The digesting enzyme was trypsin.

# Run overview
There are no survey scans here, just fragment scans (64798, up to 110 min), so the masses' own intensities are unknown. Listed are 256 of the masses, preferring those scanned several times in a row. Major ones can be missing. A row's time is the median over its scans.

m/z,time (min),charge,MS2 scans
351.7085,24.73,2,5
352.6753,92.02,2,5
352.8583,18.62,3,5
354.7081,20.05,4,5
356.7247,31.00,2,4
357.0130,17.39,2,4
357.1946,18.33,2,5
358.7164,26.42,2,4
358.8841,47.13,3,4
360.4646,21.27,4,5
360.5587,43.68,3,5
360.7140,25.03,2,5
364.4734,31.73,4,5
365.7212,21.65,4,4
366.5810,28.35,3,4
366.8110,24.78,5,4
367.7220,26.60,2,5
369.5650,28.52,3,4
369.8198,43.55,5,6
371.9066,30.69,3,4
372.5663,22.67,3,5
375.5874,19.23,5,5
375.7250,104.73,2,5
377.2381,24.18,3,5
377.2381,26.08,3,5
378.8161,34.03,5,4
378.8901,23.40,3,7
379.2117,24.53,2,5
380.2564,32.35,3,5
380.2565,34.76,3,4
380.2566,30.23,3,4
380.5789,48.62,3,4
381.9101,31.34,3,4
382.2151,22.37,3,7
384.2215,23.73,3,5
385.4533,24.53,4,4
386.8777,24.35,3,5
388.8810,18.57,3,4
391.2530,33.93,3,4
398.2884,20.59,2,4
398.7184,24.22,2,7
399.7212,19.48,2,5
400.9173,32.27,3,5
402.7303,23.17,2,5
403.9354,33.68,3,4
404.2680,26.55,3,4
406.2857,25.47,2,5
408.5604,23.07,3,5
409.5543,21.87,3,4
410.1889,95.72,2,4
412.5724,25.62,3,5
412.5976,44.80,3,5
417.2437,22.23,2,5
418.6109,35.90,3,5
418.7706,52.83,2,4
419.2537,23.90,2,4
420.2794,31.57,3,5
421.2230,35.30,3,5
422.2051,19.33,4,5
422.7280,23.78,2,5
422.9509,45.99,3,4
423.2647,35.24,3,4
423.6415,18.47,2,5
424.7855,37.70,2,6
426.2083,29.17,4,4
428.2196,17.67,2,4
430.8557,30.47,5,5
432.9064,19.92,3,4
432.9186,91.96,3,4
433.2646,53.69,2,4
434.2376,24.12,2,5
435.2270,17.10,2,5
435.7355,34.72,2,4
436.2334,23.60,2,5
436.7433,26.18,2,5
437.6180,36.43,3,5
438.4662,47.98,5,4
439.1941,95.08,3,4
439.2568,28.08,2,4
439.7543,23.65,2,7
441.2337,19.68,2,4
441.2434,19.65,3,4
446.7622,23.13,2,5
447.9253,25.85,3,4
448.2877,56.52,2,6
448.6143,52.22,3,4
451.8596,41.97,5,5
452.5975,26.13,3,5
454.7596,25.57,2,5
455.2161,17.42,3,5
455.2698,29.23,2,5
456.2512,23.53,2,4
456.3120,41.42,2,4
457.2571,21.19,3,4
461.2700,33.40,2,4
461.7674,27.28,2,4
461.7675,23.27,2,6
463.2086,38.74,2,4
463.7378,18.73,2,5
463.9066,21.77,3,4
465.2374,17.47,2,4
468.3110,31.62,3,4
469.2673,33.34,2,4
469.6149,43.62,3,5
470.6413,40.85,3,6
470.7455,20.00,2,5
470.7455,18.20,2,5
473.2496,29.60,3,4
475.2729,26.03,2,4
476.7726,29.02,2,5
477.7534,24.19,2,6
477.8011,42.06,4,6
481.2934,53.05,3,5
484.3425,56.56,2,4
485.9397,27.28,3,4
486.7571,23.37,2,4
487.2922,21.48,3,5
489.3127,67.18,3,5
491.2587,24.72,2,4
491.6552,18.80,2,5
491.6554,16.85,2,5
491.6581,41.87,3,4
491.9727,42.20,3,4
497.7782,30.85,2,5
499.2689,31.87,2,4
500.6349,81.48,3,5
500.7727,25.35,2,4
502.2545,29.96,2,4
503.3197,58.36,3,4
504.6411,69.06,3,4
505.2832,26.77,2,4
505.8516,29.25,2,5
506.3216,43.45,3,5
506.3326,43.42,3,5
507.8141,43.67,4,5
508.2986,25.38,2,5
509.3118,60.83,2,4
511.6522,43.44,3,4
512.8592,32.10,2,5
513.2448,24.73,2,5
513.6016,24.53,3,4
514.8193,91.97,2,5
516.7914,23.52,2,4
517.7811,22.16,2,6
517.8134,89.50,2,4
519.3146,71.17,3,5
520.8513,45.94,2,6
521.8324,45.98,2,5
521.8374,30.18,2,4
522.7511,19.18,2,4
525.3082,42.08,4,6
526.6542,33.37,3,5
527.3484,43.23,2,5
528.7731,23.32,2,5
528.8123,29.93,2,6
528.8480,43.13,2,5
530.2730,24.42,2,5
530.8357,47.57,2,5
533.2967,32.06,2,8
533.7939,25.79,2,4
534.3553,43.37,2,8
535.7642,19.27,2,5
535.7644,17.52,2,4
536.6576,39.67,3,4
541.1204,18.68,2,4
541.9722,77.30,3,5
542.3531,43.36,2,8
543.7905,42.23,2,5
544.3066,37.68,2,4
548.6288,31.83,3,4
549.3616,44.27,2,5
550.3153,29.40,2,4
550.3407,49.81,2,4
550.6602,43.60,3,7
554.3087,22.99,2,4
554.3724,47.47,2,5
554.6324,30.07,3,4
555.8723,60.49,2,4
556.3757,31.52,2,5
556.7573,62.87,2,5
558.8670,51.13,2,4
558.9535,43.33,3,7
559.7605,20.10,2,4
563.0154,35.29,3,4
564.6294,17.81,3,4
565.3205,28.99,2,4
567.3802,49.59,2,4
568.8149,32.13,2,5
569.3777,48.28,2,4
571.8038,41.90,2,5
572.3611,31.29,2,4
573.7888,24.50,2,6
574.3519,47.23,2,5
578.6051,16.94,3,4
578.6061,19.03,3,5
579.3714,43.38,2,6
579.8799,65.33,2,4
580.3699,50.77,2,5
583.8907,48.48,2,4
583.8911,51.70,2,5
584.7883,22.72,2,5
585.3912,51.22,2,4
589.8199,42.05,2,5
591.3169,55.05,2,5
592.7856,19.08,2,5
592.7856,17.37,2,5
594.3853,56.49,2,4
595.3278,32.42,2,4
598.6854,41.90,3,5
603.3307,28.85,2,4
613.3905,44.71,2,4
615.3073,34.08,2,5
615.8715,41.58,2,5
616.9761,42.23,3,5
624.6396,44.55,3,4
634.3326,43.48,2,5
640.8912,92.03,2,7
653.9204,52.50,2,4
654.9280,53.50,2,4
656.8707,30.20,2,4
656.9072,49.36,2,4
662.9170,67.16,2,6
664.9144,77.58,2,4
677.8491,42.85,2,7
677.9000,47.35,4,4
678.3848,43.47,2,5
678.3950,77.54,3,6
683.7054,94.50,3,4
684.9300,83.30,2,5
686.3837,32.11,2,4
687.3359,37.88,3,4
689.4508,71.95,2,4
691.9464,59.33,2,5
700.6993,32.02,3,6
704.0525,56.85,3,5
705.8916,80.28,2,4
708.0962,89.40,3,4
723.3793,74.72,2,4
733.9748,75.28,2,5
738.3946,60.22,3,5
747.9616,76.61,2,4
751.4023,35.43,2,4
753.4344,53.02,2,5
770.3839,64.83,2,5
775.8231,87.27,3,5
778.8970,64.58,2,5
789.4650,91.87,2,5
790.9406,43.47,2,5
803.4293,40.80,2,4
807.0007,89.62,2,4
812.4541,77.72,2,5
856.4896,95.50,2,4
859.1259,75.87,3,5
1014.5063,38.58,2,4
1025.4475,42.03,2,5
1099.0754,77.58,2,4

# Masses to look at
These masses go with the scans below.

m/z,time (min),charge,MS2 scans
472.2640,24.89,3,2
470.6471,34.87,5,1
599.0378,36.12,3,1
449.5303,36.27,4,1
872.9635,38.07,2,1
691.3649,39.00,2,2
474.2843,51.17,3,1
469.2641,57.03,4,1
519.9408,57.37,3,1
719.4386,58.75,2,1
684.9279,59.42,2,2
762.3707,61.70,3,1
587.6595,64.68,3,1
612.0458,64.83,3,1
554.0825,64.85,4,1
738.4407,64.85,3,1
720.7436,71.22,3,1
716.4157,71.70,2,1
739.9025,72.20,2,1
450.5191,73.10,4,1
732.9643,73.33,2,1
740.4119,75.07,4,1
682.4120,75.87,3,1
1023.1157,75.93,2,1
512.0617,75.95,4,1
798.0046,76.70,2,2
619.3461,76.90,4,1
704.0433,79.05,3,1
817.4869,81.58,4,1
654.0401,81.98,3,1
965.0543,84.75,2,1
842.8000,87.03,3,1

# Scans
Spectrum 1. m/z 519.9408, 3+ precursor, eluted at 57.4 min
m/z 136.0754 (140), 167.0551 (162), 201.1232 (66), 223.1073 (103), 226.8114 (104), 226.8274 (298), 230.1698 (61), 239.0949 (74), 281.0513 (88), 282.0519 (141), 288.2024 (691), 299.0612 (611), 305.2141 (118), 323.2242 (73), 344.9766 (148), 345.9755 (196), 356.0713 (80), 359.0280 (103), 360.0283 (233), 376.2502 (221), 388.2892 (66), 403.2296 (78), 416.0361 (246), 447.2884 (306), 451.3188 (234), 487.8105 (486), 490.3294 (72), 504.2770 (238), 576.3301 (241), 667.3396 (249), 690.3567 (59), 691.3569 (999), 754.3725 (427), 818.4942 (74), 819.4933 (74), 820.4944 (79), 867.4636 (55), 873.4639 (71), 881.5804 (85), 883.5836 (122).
Candidates:
#1 [TMTpro]-AAEDLSYTDIR | 99%
What each peak is: 136.0754 -> immonium Y, 201.1232 -> int LS, 288.2024 -> y2, 305.2141 -> intact tag, 376.2502 -> b1, 403.2296 -> y3, 447.2884 -> b2, 504.2770 -> y4, 576.3301 -> b3, 667.3396 -> y5, 691.3569 -> b4, 754.3725 -> y6, 867.4636 -> y7, 873.4639 -> b6-H2O

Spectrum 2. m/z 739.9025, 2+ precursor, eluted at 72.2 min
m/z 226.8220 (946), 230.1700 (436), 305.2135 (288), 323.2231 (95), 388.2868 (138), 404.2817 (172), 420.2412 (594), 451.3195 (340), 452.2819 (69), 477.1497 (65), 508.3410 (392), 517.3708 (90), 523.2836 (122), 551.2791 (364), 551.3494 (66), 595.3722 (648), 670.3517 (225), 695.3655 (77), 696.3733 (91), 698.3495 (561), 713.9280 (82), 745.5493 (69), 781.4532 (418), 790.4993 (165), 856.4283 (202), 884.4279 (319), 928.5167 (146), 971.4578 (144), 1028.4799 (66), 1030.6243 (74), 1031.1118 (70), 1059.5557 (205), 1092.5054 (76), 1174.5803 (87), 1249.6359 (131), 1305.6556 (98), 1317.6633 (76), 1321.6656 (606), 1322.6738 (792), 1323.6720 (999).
Candidates:
#1 [TMTpro]-DMFWSGK[TMTpro] | 99%
What each peak is: 305.2135 -> intact tag, 420.2412 -> b1, 451.3195 -> y1, 508.3410 -> y2, 523.2836 -> a2, 551.2791 -> b2, 595.3722 -> y3, 670.3517 -> a3, 698.3495 -> b3, 781.4532 -> y4, 856.4283 -> a4, 884.4279 -> b4, 928.5167 -> y5, 971.4578 -> b5, 1028.4799 -> b6, 1059.5557 -> y6

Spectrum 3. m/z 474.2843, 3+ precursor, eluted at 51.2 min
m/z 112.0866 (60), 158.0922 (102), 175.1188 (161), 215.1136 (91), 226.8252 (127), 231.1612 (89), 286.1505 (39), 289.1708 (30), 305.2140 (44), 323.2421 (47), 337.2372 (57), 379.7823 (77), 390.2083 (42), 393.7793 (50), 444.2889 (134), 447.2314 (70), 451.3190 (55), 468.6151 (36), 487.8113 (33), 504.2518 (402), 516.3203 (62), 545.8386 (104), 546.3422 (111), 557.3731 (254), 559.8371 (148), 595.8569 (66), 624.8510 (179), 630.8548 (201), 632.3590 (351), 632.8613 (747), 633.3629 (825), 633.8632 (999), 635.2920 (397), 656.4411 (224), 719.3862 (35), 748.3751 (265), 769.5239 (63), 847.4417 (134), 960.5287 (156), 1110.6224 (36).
Candidates:
#1 [TMTpro]-RLVIMGGSAGR | 99%
What each peak is: 112.0866 -> immonium R-NH3, 158.0922 -> y1-NH3, 175.1188 -> y1, 215.1136 -> y2-NH3, 231.1612 -> b1^2, 286.1505 -> y3-NH3, 305.2140 -> intact tag, 337.2372 -> b3^2, 390.2083 -> y4, 393.7793 -> b4^2, 447.2314 -> y5, 487.8113 -> b6^2, 504.2518 -> y6, 516.3203 -> b7^2, 557.3731 -> b2-NH3, 559.8371 -> b8^2, 635.2920 -> y7, 656.4411 -> b3-NH3, 748.3751 -> y8, 769.5239 -> b4-NH3, 847.4417 -> y9, 960.5287 -> y10

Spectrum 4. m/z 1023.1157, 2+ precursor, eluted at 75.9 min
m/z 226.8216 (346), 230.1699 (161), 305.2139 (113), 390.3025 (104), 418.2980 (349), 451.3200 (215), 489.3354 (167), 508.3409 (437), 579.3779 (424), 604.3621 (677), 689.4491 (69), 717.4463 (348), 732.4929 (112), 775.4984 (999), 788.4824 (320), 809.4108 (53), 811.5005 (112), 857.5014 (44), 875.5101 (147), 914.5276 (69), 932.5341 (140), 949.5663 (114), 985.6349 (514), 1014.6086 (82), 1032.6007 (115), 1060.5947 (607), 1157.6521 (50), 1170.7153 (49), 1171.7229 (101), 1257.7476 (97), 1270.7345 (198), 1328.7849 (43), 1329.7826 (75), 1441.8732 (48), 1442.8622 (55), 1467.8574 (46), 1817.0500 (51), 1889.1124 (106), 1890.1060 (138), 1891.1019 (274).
Candidates:
#1 [TMTpro]-LADIASGQPLPVAGK[TMTpro] | 99%
What each peak is: 305.2139 -> intact tag, 390.3025 -> a1, 418.2980 -> b1, 451.3200 -> y1, 489.3354 -> b2, 508.3409 -> y2, 579.3779 -> y3, 604.3621 -> b3, 689.4491 -> a4, 717.4463 -> b4, 775.4984 -> y5, 788.4824 -> b5, 857.5014 -> b6-H2O, 875.5101 -> b6, 914.5276 -> b7-H2O, 932.5341 -> b7, 985.6349 -> y7, 1014.6086 -> precursor-NH3^2, 1032.6007 -> a8, 1060.5947 -> b8, 1157.6521 -> b9, 1170.7153 -> y9, 1257.7476 -> y10, 1270.7345 -> b10, 1328.7849 -> y11, 1441.8732 -> y12

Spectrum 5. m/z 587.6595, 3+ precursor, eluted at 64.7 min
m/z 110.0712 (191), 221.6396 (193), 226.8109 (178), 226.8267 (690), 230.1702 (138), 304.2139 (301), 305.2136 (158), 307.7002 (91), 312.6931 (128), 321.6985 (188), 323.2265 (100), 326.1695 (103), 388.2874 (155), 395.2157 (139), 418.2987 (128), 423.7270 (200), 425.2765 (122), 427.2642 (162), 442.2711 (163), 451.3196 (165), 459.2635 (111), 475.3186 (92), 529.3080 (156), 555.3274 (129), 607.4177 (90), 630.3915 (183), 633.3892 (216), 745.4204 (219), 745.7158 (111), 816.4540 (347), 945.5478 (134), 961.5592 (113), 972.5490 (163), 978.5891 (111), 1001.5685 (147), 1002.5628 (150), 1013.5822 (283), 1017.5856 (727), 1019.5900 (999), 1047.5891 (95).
Candidates:
#1 [TMTpro]-HSLM[Oxidation]GVADALAISR | 99%
What each peak is: 110.0712 -> immonium H, 221.6396 -> b1^2, 305.2136 -> intact tag, 312.6931 -> b3-H2O^2, 321.6985 -> b3^2, 395.2157 -> b4^2, 423.7270 -> b5^2, 442.2711 -> b1, 529.3080 -> b2, 630.3915 -> y6, 745.4204 -> y7, 816.4540 -> y8, 972.5490 -> y10

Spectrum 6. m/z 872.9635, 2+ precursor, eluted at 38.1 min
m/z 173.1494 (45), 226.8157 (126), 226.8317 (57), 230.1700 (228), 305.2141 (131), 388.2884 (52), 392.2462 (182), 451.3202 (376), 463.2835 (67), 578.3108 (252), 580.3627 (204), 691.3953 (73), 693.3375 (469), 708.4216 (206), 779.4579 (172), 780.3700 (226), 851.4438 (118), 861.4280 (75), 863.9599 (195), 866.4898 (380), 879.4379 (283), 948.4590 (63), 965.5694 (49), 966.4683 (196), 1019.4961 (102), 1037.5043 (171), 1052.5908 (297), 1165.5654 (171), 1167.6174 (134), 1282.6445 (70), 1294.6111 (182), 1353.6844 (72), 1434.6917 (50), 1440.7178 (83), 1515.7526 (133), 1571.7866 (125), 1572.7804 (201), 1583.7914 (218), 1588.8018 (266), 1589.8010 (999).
Candidates:
#1 [TMTpro]-SADDSVSAQEK[TMTpro] | 99%
What each peak is: 305.2141 -> intact tag, 392.2462 -> b1, 451.3202 -> y1, 463.2835 -> b2, 578.3108 -> b3, 580.3627 -> y2, 691.3953 -> y3-NH3, 693.3375 -> b4, 708.4216 -> y3, 779.4579 -> y4, 780.3700 -> b5, 851.4438 -> a6, 861.4280 -> b6-H2O, 863.9599 -> precursor-H2O^2, 866.4898 -> y5, 879.4379 -> b6, 948.4590 -> b7-H2O, 966.4683 -> b7, 1019.4961 -> b8-H2O, 1037.5043 -> b8, 1052.5908 -> y7, 1165.5654 -> b9, 1167.6174 -> y8, 1282.6445 -> y9, 1294.6111 -> b10, 1353.6844 -> y10

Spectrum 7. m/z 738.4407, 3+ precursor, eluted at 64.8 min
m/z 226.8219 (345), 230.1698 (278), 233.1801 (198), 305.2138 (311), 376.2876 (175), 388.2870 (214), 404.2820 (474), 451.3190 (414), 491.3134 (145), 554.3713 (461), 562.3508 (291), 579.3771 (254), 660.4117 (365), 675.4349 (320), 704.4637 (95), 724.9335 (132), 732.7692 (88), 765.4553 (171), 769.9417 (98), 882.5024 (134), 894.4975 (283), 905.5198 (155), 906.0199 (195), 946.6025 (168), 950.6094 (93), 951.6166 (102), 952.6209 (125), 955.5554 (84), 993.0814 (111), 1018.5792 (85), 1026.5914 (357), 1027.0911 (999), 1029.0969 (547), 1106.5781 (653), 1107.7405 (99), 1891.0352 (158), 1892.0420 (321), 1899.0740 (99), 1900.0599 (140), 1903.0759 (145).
Candidates:
#1 [TMTpro]-VSAIK[TMTpro]PDEWQK[TMTpro] | 99%
What each peak is: 305.2138 -> intact tag, 376.2876 -> a1, 404.2820 -> b1, 451.3190 -> y1, 491.3134 -> b2, 554.3713 -> b5^2, 562.3508 -> b3, 579.3771 -> y2, 660.4117 -> b7^2, 675.4349 -> b4, 704.4637 -> int SAIK[TMTpro], 724.9335 -> b8^2, 732.7692 -> precursor-NH3^3, 765.4553 -> y3, 769.9417 -> y7^2, 894.4975 -> y4, 905.5198 -> y10^2, 906.0199 -> y10^2 iso1, 1106.5781 -> y6, 1107.7405 -> b5

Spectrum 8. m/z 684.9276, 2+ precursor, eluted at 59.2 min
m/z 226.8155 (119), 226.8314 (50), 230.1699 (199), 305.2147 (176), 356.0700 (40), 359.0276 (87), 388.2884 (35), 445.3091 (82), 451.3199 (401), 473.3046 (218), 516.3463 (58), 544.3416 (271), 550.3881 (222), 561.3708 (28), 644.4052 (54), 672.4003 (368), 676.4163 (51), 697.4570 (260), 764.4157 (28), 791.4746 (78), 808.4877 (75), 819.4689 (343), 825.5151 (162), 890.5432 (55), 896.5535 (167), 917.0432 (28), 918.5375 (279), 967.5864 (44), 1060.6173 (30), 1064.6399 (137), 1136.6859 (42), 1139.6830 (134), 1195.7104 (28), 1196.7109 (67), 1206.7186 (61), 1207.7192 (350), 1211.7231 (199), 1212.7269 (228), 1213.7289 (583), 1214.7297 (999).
Candidates:
#1 [TMTpro]-PAAQFVK[TMTpro] | 99%
What each peak is: 305.2147 -> intact tag, 445.3091 -> a2, 451.3199 -> y1, 473.3046 -> b2, 516.3463 -> a3, 544.3416 -> b3, 550.3881 -> y2, 644.4052 -> a4, 672.4003 -> b4, 676.4163 -> precursor-NH3^2, 697.4570 -> y3, 791.4746 -> a5, 808.4877 -> y4-NH3, 819.4689 -> b5, 825.5151 -> y4, 890.5432 -> a6, 896.5535 -> y5, 918.5375 -> b6, 967.5864 -> y6

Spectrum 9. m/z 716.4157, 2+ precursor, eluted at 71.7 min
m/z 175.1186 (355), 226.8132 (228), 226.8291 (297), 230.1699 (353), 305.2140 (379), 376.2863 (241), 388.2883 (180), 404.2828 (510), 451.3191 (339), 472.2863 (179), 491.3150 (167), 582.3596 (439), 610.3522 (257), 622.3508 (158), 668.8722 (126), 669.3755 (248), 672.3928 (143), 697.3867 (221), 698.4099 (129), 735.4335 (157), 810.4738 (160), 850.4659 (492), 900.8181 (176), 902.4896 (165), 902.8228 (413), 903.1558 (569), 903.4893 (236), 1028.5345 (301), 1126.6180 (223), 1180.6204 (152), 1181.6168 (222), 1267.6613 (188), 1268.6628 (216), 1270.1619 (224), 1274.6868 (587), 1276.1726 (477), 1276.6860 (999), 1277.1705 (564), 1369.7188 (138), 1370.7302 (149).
Candidates:
#1 [TMTpro]-VSMLDMK[TMTpro] | 99%
What each peak is: 305.2140 -> intact tag, 376.2863 -> a1, 404.2828 -> b1, 451.3191 -> y1, 491.3150 -> b2, 582.3596 -> y2, 622.3508 -> b3, 697.3867 -> y3, 735.4335 -> b4, 810.4738 -> y4, 850.4659 -> b5, 1028.5345 -> y6

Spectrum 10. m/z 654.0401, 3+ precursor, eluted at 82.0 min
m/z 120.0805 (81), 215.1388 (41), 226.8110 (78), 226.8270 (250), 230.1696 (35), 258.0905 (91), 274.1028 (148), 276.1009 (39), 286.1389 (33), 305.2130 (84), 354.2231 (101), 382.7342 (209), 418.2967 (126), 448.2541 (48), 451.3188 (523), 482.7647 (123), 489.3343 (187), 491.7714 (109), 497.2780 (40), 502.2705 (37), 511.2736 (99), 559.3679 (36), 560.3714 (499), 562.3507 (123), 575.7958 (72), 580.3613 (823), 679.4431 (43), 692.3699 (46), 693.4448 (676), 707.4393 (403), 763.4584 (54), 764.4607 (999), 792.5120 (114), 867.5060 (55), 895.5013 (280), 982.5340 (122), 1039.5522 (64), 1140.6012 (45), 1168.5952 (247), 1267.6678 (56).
Candidates:
#1 [TMTpro]-LAAFGMSGEVIEK[TMTpro] | 99%
What each peak is: 120.0805 -> immonium F, 258.0905 -> int GMS-H2O, 274.1028 -> int SGE, 276.1009 -> int GMS, 286.1389 -> int GEV, 305.2130 -> intact tag, 418.2967 -> b1, 451.3188 -> y1, 489.3343 -> b2, 560.3714 -> b3, 562.3507 -> y2-H2O, 580.3613 -> y2, 679.4431 -> a4, 693.4448 -> y3, 707.4393 -> b4, 764.4607 -> b5, 792.5120 -> y4, 867.5060 -> a6, 895.5013 -> b6, 982.5340 -> b7, 1039.5522 -> b8, 1140.6012 -> a9, 1168.5952 -> b9, 1267.6678 -> b10

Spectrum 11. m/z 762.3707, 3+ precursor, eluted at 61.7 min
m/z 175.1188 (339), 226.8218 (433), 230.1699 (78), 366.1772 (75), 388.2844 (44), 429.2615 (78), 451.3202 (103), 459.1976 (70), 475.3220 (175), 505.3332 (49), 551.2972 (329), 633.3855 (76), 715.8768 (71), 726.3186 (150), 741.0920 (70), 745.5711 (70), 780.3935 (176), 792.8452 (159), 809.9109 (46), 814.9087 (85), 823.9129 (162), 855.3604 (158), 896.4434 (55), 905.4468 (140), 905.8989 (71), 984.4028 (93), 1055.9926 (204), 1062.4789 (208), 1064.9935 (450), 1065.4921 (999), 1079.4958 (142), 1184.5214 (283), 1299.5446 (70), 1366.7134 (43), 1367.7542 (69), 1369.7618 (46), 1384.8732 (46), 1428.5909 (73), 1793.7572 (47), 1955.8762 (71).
Candidates:
#1 [TMTpro]-GLPEREDSLEESYWDR | 99%
What each peak is: 175.1188 -> y1, 429.2615 -> b5^2, 459.1976 -> y3-NH3, 475.3220 -> b2, 551.2972 -> b7^2, 715.8768 -> b10^2, 726.3186 -> y5, 780.3935 -> b11^2, 792.8452 -> y12^2, 814.9087 -> b12-H2O^2, 823.9129 -> b12^2, 855.3604 -> y6, 896.4434 -> b13-H2O^2, 905.4468 -> b13^2, 905.8989 -> y14^2, 984.4028 -> y7, 1055.9926 -> b15^2, 1184.5214 -> y9, 1299.5446 -> y10, 1428.5909 -> y11, 1793.7572 -> y14-NH3

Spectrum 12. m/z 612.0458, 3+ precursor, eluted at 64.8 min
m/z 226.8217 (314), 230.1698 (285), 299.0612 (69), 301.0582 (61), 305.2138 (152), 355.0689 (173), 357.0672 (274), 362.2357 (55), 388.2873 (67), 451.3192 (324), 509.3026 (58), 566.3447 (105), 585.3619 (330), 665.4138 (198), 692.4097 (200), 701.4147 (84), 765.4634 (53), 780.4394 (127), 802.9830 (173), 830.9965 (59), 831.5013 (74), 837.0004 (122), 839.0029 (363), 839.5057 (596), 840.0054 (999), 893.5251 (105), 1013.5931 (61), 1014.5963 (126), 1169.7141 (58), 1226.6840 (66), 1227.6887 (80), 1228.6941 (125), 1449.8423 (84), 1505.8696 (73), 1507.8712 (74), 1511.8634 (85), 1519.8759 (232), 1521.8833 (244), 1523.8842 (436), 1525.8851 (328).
Candidates:
#1 [TMTpro]-GFK[TMTpro]LDVDK[TMTpro] | 99%
What each peak is: 305.2138 -> intact tag, 362.2357 -> b1, 451.3192 -> y1, 509.3026 -> b2, 566.3447 -> y2, 585.3619 -> b5^2, 665.4138 -> y3, 692.4097 -> b7^2, 780.4394 -> y4, 893.5251 -> y5, 1169.7141 -> b5

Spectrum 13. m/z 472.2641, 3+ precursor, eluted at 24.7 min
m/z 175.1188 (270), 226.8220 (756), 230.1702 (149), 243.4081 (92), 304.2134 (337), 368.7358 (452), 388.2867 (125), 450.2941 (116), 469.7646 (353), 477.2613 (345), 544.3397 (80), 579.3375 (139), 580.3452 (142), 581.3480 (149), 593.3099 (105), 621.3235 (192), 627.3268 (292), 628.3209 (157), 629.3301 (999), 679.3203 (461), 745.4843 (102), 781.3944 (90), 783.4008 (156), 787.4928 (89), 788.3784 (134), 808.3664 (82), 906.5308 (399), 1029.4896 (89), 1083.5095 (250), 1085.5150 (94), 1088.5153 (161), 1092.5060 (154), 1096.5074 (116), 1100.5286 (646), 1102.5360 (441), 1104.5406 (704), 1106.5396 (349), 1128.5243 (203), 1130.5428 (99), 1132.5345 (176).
Candidates:
#1 [TMTpro]-GDSDEK[TMTpro]R | 55%
What each peak is: 175.1188 -> y1, 304.2134 -> y2^2, 368.7358 -> y3^2, 469.7646 -> y5^2, 477.2613 -> b2, 679.3203 -> b4, 808.3664 -> b5

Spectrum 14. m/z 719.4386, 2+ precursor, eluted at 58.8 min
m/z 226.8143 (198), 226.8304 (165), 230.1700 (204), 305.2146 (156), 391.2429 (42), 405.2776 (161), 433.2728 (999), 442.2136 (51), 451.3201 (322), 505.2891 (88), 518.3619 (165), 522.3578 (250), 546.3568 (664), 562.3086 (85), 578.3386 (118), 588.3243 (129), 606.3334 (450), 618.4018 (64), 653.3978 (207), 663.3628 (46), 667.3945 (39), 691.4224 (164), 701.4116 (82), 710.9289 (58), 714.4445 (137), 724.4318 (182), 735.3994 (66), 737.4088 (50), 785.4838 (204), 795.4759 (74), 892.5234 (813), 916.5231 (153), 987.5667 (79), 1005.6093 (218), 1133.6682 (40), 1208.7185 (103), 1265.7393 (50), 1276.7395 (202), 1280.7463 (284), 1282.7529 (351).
Candidates:
#1 [TMTpro]-QLPAAMAK[TMTpro] | 99%
What each peak is: 305.2146 -> intact tag, 405.2776 -> a1, 433.2728 -> b1, 442.2136 -> int PAAMA, 451.3201 -> y1, 518.3619 -> a2, 522.3578 -> y2, 546.3568 -> b2, 653.3978 -> y3, 710.9289 -> precursor-NH3^2, 714.4445 -> b4, 724.4318 -> y4, 785.4838 -> b5, 795.4759 -> y5, 892.5234 -> y6, 916.5231 -> b6, 987.5667 -> b7, 1005.6093 -> y7

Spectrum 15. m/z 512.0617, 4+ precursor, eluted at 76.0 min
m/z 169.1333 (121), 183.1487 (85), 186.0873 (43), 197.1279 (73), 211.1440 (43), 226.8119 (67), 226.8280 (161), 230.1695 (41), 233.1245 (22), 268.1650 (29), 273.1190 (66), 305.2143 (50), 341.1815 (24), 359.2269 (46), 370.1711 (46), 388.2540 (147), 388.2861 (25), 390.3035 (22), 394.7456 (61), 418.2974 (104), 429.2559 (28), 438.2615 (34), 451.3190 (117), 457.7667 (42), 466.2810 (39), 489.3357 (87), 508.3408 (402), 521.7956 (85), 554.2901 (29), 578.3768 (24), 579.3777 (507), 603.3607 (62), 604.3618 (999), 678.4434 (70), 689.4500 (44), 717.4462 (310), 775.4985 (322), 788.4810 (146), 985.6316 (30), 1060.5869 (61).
The same neutral mass as scan 4, in a different charge state and at about the same time. Shared peaks include scan 4's b4, b5, b8, y1, y2, y3, y5 and y7.
Candidates:
#1 [TMTpro]-LADIASGQPLPVAGK[TMTpro] | 99%
What each peak is: 169.1333 -> int PV-CO, 183.1487 -> int PL-CO, 186.0873 -> int GQ, 197.1279 -> int PV, 211.1440 -> int PL, 268.1650 -> int PVA, 273.1190 -> int SGQ, 305.2143 -> intact tag, 370.1711 -> int SGQP, 388.2540 -> y5^2, 390.3035 -> a1, 418.2974 -> b1, 451.3190 -> y1, 489.3357 -> b2, 508.3408 -> y2, 579.3777 -> y3, 604.3618 -> b3, 678.4434 -> y4, 689.4500 -> a4, 717.4462 -> b4, 775.4985 -> y5, 788.4810 -> b5, 985.6316 -> y7, 1060.5869 -> b8

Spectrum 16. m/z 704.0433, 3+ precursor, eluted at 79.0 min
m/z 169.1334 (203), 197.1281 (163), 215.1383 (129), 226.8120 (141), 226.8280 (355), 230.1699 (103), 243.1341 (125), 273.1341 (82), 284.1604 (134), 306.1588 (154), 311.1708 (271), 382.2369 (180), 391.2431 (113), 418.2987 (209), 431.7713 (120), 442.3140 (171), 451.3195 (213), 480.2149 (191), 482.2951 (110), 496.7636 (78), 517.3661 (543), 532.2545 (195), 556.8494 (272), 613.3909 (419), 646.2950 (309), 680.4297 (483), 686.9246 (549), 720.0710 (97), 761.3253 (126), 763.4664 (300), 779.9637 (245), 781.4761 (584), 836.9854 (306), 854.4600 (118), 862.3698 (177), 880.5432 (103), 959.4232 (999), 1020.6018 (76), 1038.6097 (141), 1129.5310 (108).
Candidates:
#1 [TMTpro]-LVYTVTGLPTDNPEMR | 99%
What each peak is: 306.1588 -> y2, 418.2987 -> b1, 480.2149 -> y8^2, 517.3661 -> b2, 532.2545 -> y4, 646.2950 -> y5, 680.4297 -> b3, 761.3253 -> y6, 763.4664 -> b4-H2O, 781.4761 -> b4, 862.3698 -> y7, 880.5432 -> b5, 959.4232 -> y8, 1020.6018 -> b7-H2O, 1038.6097 -> b7, 1129.5310 -> y10

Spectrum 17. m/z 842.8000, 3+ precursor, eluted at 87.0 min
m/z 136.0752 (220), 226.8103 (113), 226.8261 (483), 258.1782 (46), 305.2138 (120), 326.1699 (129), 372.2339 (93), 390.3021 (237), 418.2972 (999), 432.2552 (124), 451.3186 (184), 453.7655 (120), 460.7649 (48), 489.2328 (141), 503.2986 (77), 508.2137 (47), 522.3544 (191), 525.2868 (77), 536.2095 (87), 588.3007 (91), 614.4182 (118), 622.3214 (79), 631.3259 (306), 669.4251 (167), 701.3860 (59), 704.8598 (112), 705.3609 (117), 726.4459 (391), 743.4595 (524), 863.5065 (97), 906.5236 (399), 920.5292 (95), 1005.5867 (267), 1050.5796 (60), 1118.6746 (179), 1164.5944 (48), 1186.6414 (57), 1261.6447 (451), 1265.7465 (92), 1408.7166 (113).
Candidates:
#1 [TMTpro]-IPVEYVLFPDEGHGFAK[TMTpro] | 99%
What each peak is: 136.0752 -> immonium Y, 305.2138 -> intact tag, 326.1699 -> int PVE, 390.3021 -> a1, 418.2972 -> b1, 432.2552 -> y5^2, 451.3186 -> y1, 460.7649 -> y6^2, 489.2328 -> int PVEY, 522.3544 -> y2, 525.2868 -> y7^2, 536.2095 -> int PDEGH, 588.3007 -> int PVEYV, 614.4182 -> b3, 622.3214 -> y9-H2O^2, 631.3259 -> y9^2, 669.4251 -> y3, 701.3860 -> int PVEYVL, 704.8598 -> y10^2, 705.3609 -> y10^2 iso1, 726.4459 -> y4, 743.4595 -> b4, 863.5065 -> y5, 906.5236 -> b5, 920.5292 -> y6, 1005.5867 -> b6, 1118.6746 -> b7, 1164.5944 -> y8, 1261.6447 -> y9, 1265.7465 -> b8, 1408.7166 -> y10

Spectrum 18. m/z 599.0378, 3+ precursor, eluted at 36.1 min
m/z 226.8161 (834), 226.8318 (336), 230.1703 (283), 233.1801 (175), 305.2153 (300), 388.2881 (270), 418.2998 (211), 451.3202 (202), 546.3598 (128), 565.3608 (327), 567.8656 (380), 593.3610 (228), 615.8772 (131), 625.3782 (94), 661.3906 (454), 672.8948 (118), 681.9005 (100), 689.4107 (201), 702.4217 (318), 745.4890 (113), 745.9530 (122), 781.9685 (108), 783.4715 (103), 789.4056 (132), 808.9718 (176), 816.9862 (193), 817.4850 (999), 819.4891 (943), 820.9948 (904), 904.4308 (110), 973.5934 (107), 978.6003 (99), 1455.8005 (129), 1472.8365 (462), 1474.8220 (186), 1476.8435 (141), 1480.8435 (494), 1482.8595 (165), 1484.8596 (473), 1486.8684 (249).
Candidates:
#1 [TMTpro]-IQDK[TMTpro]HNK[TMTpro] | 99%
What each peak is: 305.2153 -> intact tag, 418.2998 -> b1, 451.3202 -> y1, 546.3598 -> b2, 565.3608 -> y2, 567.8656 -> y4^2, 593.3610 -> precursor-NH3^3, 615.8772 -> b5^2, 625.3782 -> y5^2, 661.3906 -> b3, 672.8948 -> b6^2, 689.4107 -> y6^2, 702.4217 -> y3

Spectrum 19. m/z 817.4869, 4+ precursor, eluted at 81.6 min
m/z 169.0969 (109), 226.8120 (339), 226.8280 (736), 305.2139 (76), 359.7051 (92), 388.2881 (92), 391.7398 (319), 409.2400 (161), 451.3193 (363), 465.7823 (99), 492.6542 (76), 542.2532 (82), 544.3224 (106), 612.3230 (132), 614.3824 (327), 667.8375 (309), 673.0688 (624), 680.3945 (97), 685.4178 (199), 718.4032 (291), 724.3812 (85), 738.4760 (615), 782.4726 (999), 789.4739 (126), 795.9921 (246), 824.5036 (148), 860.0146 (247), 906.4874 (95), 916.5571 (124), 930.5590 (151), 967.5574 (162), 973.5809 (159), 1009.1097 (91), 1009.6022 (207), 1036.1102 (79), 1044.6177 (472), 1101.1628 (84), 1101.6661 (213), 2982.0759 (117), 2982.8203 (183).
Candidates:
#1 [TMTpro]-AVQDVILK[TMTpro]N[Deamidated]GALNAAIVGQPAYK[TMTpro] | 99%
What each peak is: 169.0969 -> int PA, 305.2139 -> intact tag, 391.7398 -> y4^2, 451.3193 -> y1, 614.3824 -> y2, 685.4178 -> y3, 718.4032 -> b4, 738.4760 -> b8^2, 782.4726 -> y4, 795.9921 -> b9^2, 824.5036 -> b10^2, 860.0146 -> b11^2, 916.5571 -> b12^2, 930.5590 -> b6, 967.5574 -> y6, 973.5809 -> b13^2, 1009.1097 -> b14^2, 1036.1102 -> b15-NH3^2, 1044.6177 -> b15^2, 1101.1628 -> b16^2, 1101.6661 -> b16^2 iso1

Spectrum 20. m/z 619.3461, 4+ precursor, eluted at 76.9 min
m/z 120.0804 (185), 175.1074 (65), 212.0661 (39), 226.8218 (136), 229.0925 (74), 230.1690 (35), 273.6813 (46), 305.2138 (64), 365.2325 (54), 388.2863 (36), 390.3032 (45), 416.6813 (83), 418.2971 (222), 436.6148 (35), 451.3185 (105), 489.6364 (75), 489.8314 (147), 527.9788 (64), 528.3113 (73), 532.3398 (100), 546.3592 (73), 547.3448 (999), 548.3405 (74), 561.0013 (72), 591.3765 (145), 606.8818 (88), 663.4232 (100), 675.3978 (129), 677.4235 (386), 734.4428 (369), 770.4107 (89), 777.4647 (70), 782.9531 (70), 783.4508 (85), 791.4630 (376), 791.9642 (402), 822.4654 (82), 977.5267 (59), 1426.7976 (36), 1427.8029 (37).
Candidates:
#1 [TMTpro]-LAGEFLDAYNNRGNAIK[TMTpro] | 90%
What each peak is: 120.0804 -> immonium F, 305.2138 -> intact tag, 390.3032 -> a1, 418.2971 -> b1, 451.3185 -> y1, 546.3592 -> b3, 675.3978 -> b4, 770.4107 -> y11^2, 822.4654 -> b5

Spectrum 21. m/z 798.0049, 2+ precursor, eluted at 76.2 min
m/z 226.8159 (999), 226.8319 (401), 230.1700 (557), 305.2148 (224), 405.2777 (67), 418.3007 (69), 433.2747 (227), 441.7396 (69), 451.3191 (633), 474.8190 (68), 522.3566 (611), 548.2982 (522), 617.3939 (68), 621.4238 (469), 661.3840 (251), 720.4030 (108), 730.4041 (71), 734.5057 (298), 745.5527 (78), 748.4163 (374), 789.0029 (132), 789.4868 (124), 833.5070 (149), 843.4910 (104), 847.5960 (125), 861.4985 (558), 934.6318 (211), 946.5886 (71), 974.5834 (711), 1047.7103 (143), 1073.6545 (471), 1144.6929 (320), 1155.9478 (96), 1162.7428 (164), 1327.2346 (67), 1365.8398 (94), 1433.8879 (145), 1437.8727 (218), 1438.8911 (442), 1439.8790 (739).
Candidates:
#1 [TMTpro]-QDLSLLVAK[TMTpro] | 99%
What each peak is: 305.2148 -> intact tag, 405.2777 -> a1, 433.2747 -> b1, 451.3191 -> y1, 522.3566 -> y2, 548.2982 -> b2, 621.4238 -> y3, 661.3840 -> b3, 730.4041 -> b4-H2O, 734.5057 -> y4, 748.4163 -> b4, 789.0029 -> precursor-H2O^2, 789.4868 -> precursor-NH3^2, 833.5070 -> a5, 843.4910 -> b5-H2O, 847.5960 -> y5, 861.4985 -> b5, 934.6318 -> y6, 946.5886 -> a6, 974.5834 -> b6, 1047.7103 -> y7, 1073.6545 -> b7, 1144.6929 -> b8, 1162.7428 -> y8

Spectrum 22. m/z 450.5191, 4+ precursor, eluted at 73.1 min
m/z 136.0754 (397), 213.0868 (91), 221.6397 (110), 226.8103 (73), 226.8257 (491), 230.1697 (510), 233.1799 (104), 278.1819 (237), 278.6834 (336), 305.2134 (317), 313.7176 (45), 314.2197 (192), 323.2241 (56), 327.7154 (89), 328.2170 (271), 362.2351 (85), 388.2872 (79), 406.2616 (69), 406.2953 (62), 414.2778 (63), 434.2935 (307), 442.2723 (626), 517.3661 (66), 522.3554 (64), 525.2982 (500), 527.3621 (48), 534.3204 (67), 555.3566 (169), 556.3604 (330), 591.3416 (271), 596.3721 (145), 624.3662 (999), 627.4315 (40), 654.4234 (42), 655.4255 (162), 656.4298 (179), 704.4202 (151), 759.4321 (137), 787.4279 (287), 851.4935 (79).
Candidates:
#1 [TMTpro]-TAGGLFIPDTAK[TMTpro] | 99%
What each peak is: 305.2134 -> intact tag, 406.2616 -> b1, 434.2935 -> y1-NH3, 522.3554 -> y2, 534.3204 -> b3, 591.3416 -> b4, 624.3662 -> y9-H2O^2, 704.4202 -> b5, 851.4935 -> b6

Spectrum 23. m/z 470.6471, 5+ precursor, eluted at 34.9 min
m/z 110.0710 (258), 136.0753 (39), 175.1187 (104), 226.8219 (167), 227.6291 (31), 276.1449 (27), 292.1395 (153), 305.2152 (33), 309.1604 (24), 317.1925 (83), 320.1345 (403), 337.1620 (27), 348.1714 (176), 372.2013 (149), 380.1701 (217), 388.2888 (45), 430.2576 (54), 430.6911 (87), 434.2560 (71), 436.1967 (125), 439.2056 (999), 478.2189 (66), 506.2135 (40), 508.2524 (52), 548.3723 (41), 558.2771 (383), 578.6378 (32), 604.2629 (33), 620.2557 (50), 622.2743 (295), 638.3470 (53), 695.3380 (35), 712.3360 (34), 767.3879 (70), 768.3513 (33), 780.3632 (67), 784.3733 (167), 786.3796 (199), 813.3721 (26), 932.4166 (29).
Candidates:
#1 [TMTpro]-EHGDLK[TMTpro]EN[Deamidated]AEYHAAR | 80%
What each peak is: 110.0710 -> immonium H, 136.0753 -> immonium Y, 175.1187 -> y1, 227.6291 -> y4^2, 305.2152 -> intact tag, 309.1604 -> y5^2, 317.1925 -> y3, 430.2576 -> b6^3, 434.2560 -> b1, 932.4166 -> y8

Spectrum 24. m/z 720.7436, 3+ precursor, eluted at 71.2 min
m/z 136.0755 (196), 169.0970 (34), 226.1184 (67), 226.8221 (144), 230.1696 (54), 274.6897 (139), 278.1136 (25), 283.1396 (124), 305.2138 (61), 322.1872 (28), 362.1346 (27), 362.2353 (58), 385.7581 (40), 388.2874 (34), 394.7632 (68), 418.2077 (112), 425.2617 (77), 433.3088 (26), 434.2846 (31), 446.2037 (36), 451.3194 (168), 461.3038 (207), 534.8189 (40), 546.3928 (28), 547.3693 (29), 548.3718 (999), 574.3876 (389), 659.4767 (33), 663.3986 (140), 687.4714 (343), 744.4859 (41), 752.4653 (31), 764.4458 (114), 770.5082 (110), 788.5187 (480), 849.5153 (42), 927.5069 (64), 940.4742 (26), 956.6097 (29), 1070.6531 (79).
Candidates:
#1 [TMTpro]-GVIITPAGGYYTDPK[TMTpro] | 99%
What each peak is: 136.0755 -> immonium Y, 169.0970 -> int PA, 226.1184 -> int PAG, 274.6897 -> y2^2, 278.1136 -> int GGY, 283.1396 -> int PAGG, 305.2138 -> intact tag, 362.2353 -> b1, 433.3088 -> a2, 446.2037 -> int PAGGY, 451.3194 -> y1, 461.3038 -> b2, 546.3928 -> a3, 548.3718 -> y2, 574.3876 -> b3, 659.4767 -> a4, 663.3986 -> y3, 687.4714 -> b4, 764.4458 -> y4, 770.5082 -> b5-H2O, 788.5187 -> b5, 927.5069 -> y5, 956.6097 -> b7, 1070.6531 -> b9

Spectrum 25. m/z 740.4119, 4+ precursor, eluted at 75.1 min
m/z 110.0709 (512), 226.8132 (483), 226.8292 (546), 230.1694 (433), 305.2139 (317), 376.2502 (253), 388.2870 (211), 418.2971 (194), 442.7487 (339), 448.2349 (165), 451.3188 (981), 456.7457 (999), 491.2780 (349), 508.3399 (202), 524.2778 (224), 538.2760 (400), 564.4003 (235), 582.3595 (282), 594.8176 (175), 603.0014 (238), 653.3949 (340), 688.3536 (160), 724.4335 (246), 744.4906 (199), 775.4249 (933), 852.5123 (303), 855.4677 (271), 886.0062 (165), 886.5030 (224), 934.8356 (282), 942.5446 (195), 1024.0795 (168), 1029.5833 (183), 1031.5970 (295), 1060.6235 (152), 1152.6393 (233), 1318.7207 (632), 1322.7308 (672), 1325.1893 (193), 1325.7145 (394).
Candidates:
#1 [TMTpro]-AN[Deamidated]GLNHYLADK[TMTpro]PTVMAAMK[TMTpro] | 98%
What each peak is: 110.0709 -> immonium H, 305.2139 -> intact tag, 376.2502 -> b1, 448.2349 -> b6-NH3^2, 451.3188 -> y1, 456.7457 -> b6^2, 491.2780 -> b2, 538.2760 -> b7^2, 582.3595 -> y2, 594.8176 -> b8^2, 603.0014 -> b11^3, 653.3949 -> y3, 724.4335 -> y4, 775.4249 -> b5, 855.4677 -> y5, 886.0062 -> y11^2, 886.5030 -> y11^2 iso1, 942.5446 -> y12^2, 1024.0795 -> y13^2, 1152.6393 -> y8

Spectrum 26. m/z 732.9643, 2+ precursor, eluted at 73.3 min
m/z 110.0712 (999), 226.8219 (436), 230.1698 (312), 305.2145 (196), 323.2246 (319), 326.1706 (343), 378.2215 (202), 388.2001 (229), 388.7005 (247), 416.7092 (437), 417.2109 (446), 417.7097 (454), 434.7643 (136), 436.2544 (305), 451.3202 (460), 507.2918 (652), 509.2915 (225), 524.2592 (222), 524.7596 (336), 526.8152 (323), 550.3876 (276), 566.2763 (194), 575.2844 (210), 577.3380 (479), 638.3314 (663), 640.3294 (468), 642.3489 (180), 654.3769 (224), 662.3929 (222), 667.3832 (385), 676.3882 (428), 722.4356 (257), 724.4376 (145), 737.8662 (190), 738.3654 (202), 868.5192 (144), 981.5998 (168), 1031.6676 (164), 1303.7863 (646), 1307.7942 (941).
Candidates:
#1 [TMTpro]-EAHLLLPVIR | 90%
What each peak is: 110.0712 -> immonium H, 305.2145 -> intact tag, 434.7643 -> b5^2, 642.3489 -> b3, 868.5192 -> b5, 981.5998 -> b6, 1031.6676 -> y9

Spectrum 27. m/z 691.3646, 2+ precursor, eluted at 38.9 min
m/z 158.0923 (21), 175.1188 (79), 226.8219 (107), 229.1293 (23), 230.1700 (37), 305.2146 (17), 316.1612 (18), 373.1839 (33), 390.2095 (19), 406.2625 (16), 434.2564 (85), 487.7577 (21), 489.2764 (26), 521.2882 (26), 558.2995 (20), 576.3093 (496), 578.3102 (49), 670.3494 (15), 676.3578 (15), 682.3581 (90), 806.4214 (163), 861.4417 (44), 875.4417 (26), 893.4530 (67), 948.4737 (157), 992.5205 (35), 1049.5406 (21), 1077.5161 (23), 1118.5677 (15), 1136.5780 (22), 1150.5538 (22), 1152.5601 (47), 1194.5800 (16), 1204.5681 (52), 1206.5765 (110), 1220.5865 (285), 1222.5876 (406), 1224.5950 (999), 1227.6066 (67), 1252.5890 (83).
Candidates:
#1 [TMTpro]-ESGIDSVGSAR | 99%
What each peak is: 158.0923 -> y1-NH3, 175.1188 -> y1, 229.1293 -> y2-NH3, 305.2146 -> intact tag, 316.1612 -> y3-NH3, 373.1839 -> y4-NH3, 390.2095 -> y4, 406.2625 -> a1, 434.2564 -> b1, 489.2764 -> y5, 521.2882 -> b2, 558.2995 -> y6-H2O, 576.3093 -> y6, 578.3102 -> b3, 682.3581 -> precursor-H2O^2, 806.4214 -> b5, 861.4417 -> y9, 875.4417 -> b6-H2O, 893.4530 -> b6, 948.4737 -> y10, 992.5205 -> b7, 1049.5406 -> b8, 1118.5677 -> b9-H2O, 1136.5780 -> b9

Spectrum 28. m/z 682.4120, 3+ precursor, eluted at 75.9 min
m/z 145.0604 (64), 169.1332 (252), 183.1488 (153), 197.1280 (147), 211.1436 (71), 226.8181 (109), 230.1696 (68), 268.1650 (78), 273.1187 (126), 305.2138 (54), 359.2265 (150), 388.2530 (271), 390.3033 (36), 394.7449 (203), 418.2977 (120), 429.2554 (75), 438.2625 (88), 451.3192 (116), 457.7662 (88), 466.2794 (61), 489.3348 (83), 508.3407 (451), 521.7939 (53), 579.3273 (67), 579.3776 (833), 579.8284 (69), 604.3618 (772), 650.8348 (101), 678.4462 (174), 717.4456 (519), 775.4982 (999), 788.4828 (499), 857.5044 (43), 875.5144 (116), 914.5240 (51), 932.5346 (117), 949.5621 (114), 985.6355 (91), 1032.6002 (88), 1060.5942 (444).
The same neutral mass as scan 4, at another charge and at about the same time. Recurring here: scan 4's b6, b7, b8, y1, y2, y3, y5 and y7.
Candidates:
#1 [TMTpro]-LADIASGQPLPVAGK[TMTpro] | 99%
What each peak is: 145.0604 -> int SG, 169.1332 -> int PV-CO, 183.1488 -> int PL-CO, 197.1280 -> int PV, 211.1436 -> int PL, 268.1650 -> int PVA, 273.1187 -> int SGQ, 305.2138 -> intact tag, 388.2530 -> y5^2, 390.3033 -> a1, 418.2977 -> b1, 451.3192 -> y1, 489.3348 -> b2, 508.3407 -> y2, 579.3776 -> y3, 604.3618 -> b3, 678.4462 -> y4, 717.4456 -> b4, 775.4982 -> y5, 788.4828 -> b5, 857.5044 -> b6-H2O, 875.5144 -> b6, 914.5240 -> b7-H2O, 932.5346 -> b7, 985.6355 -> y7, 1032.6002 -> a8, 1060.5942 -> b8

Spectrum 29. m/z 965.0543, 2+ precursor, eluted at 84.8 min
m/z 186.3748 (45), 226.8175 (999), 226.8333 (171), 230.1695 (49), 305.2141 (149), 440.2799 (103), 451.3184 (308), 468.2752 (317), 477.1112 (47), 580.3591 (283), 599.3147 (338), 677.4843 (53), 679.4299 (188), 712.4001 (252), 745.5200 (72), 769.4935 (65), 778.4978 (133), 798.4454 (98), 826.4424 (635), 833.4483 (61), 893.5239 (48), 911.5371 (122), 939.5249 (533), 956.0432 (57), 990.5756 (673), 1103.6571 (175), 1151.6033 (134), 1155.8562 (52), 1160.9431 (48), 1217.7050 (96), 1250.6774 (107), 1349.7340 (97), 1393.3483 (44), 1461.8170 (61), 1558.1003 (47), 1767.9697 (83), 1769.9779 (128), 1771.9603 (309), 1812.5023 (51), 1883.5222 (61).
Candidates:
#1 [TMTpro]-YMLNLPDVVEK[TMTpro] | 99%
What each peak is: 305.2141 -> intact tag, 440.2799 -> a1, 451.3184 -> y1, 468.2752 -> b1, 580.3591 -> y2, 599.3147 -> b2, 679.4299 -> y3, 712.4001 -> b3, 778.4978 -> y4, 798.4454 -> a4, 826.4424 -> b4, 893.5239 -> y5, 911.5371 -> a5, 939.5249 -> b5, 956.0432 -> precursor-H2O^2, 990.5756 -> y6, 1103.6571 -> y7, 1151.6033 -> b7, 1217.7050 -> y8, 1250.6774 -> b8, 1349.7340 -> b9, 1461.8170 -> y10

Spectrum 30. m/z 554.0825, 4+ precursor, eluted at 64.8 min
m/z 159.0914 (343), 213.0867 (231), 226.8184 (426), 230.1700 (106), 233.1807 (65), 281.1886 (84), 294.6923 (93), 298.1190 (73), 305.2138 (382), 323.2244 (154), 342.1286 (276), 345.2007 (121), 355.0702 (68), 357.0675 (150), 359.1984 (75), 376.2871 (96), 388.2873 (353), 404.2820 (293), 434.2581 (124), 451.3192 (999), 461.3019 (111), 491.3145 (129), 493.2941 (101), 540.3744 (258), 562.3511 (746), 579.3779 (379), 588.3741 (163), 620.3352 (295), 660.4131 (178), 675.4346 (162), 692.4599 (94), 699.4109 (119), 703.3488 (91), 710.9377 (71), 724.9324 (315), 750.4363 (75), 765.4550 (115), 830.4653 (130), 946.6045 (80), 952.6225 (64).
Same neutral mass as scan 7, at another charge and at about the same time. Shared peaks include scan 7's b2, b3, b4, b7^2, b8^2, y1, y2 and y3.
Candidates:
#1 [TMTpro]-VSAIK[TMTpro]PDEWQK[TMTpro] | 99%
What each peak is: 159.0914 -> immonium W, 213.0867 -> int PD, 305.2138 -> intact tag, 342.1286 -> int PDE, 376.2871 -> a1, 404.2820 -> b1, 451.3192 -> y1, 491.3145 -> b2, 562.3511 -> b3, 579.3779 -> y2, 660.4131 -> b7^2, 675.4346 -> b4, 724.9324 -> b8^2, 765.4550 -> y3

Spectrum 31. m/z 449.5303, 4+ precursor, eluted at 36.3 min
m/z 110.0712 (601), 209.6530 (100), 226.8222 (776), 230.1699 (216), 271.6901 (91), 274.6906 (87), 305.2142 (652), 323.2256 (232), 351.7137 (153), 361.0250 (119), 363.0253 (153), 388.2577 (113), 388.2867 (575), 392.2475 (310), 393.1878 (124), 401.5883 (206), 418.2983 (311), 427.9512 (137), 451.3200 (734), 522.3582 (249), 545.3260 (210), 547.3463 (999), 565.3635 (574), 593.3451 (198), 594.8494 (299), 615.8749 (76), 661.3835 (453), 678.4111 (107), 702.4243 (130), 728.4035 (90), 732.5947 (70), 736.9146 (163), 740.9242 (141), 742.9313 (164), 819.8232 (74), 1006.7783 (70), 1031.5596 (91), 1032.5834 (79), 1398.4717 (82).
Same neutral mass as scan 18, at another charge and at about the same time. Recurring here: scan 18's b1, b3, b5^2, y1, y2 and y3.
Candidates:
#1 [TMTpro]-IQDK[TMTpro]HNK[TMTpro] | 99%
What each peak is: 110.0712 -> immonium H, 305.2142 -> intact tag, 351.7137 -> y3^2, 418.2983 -> b1, 451.3200 -> y1, 547.3463 -> b4^2, 565.3635 -> y2, 615.8749 -> b5^2, 661.3835 -> b3, 702.4243 -> y3

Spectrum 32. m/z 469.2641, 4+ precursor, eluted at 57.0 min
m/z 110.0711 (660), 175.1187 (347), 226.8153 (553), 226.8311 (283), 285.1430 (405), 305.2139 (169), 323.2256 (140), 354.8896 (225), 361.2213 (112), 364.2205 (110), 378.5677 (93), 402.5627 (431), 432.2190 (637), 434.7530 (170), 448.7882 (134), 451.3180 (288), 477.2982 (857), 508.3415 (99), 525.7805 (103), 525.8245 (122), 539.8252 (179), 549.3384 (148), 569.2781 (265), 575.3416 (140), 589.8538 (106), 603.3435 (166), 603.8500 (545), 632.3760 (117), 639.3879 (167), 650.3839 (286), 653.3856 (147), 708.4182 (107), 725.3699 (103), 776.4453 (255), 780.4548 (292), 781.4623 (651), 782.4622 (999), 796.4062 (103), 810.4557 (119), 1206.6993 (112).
Candidates:
#1 [TMTpro]-PYRFPLAGVHGAER | 99%
What each peak is: 110.0711 -> immonium H, 175.1187 -> y1, 285.1430 -> y5^2, 305.2139 -> intact tag, 361.2213 -> b3^2, 432.2190 -> y4, 434.7530 -> b4^2, 539.8252 -> b6^2, 569.2781 -> y5, 575.3416 -> b7^2, 603.8500 -> b8^2, 653.3856 -> b9^2, 725.3699 -> y7, 796.4062 -> y8, 1206.6993 -> b8

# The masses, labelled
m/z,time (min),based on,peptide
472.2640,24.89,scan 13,[TMTpro]-GDSDEK[TMTpro]R (uncertain)
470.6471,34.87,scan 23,[TMTpro]-EHGDLK[TMTpro]EN[Deamidated]AEYHAAR (uncertain)
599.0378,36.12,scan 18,[TMTpro]-IQDK[TMTpro]HNK[TMTpro]
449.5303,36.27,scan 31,[TMTpro]-IQDK[TMTpro]HNK[TMTpro]
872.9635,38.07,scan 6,[TMTpro]-SADDSVSAQEK[TMTpro]
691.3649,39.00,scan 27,[TMTpro]-ESGIDSVGSAR
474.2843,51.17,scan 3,[TMTpro]-RLVIMGGSAGR
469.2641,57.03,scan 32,[TMTpro]-PYRFPLAGVHGAER
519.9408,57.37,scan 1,[TMTpro]-AAEDLSYTDIR
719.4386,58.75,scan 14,[TMTpro]-QLPAAMAK[TMTpro]
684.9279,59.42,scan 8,[TMTpro]-PAAQFVK[TMTpro]
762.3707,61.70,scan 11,[TMTpro]-GLPEREDSLEESYWDR
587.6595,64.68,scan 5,[TMTpro]-HSLM[Oxidation]GVADALAISR
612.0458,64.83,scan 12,[TMTpro]-GFK[TMTpro]LDVDK[TMTpro]
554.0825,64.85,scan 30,[TMTpro]-VSAIK[TMTpro]PDEWQK[TMTpro]
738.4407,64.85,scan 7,[TMTpro]-VSAIK[TMTpro]PDEWQK[TMTpro]
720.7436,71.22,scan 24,[TMTpro]-GVIITPAGGYYTDPK[TMTpro]
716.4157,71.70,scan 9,[TMTpro]-VSMLDMK[TMTpro]
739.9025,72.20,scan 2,[TMTpro]-DMFWSGK[TMTpro]
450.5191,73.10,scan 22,[TMTpro]-TAGGLFIPDTAK[TMTpro]
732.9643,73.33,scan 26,[TMTpro]-EAHLLLPVIR
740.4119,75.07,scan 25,[TMTpro]-AN[Deamidated]GLNHYLADK[TMTpro]PTVMAAMK[TMTpro]
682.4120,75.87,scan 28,[TMTpro]-LADIASGQPLPVAGK[TMTpro]
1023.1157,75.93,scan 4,[TMTpro]-LADIASGQPLPVAGK[TMTpro]
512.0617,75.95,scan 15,[TMTpro]-LADIASGQPLPVAGK[TMTpro]
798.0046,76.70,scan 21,[TMTpro]-QDLSLLVAK[TMTpro]
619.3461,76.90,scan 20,[TMTpro]-LAGEFLDAYNNRGNAIK[TMTpro]
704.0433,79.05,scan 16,[TMTpro]-LVYTVTGLPTDNPEMR
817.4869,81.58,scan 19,[TMTpro]-AVQDVILK[TMTpro]N[Deamidated]GALNAAIVGQPAYK[TMTpro]
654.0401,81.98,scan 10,[TMTpro]-LAAFGMSGEVIEK[TMTpro]
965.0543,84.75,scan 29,[TMTpro]-YMLNLPDVVEK[TMTpro]
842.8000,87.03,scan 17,[TMTpro]-IPVEYVLFPDEGHGFAK[TMTpro]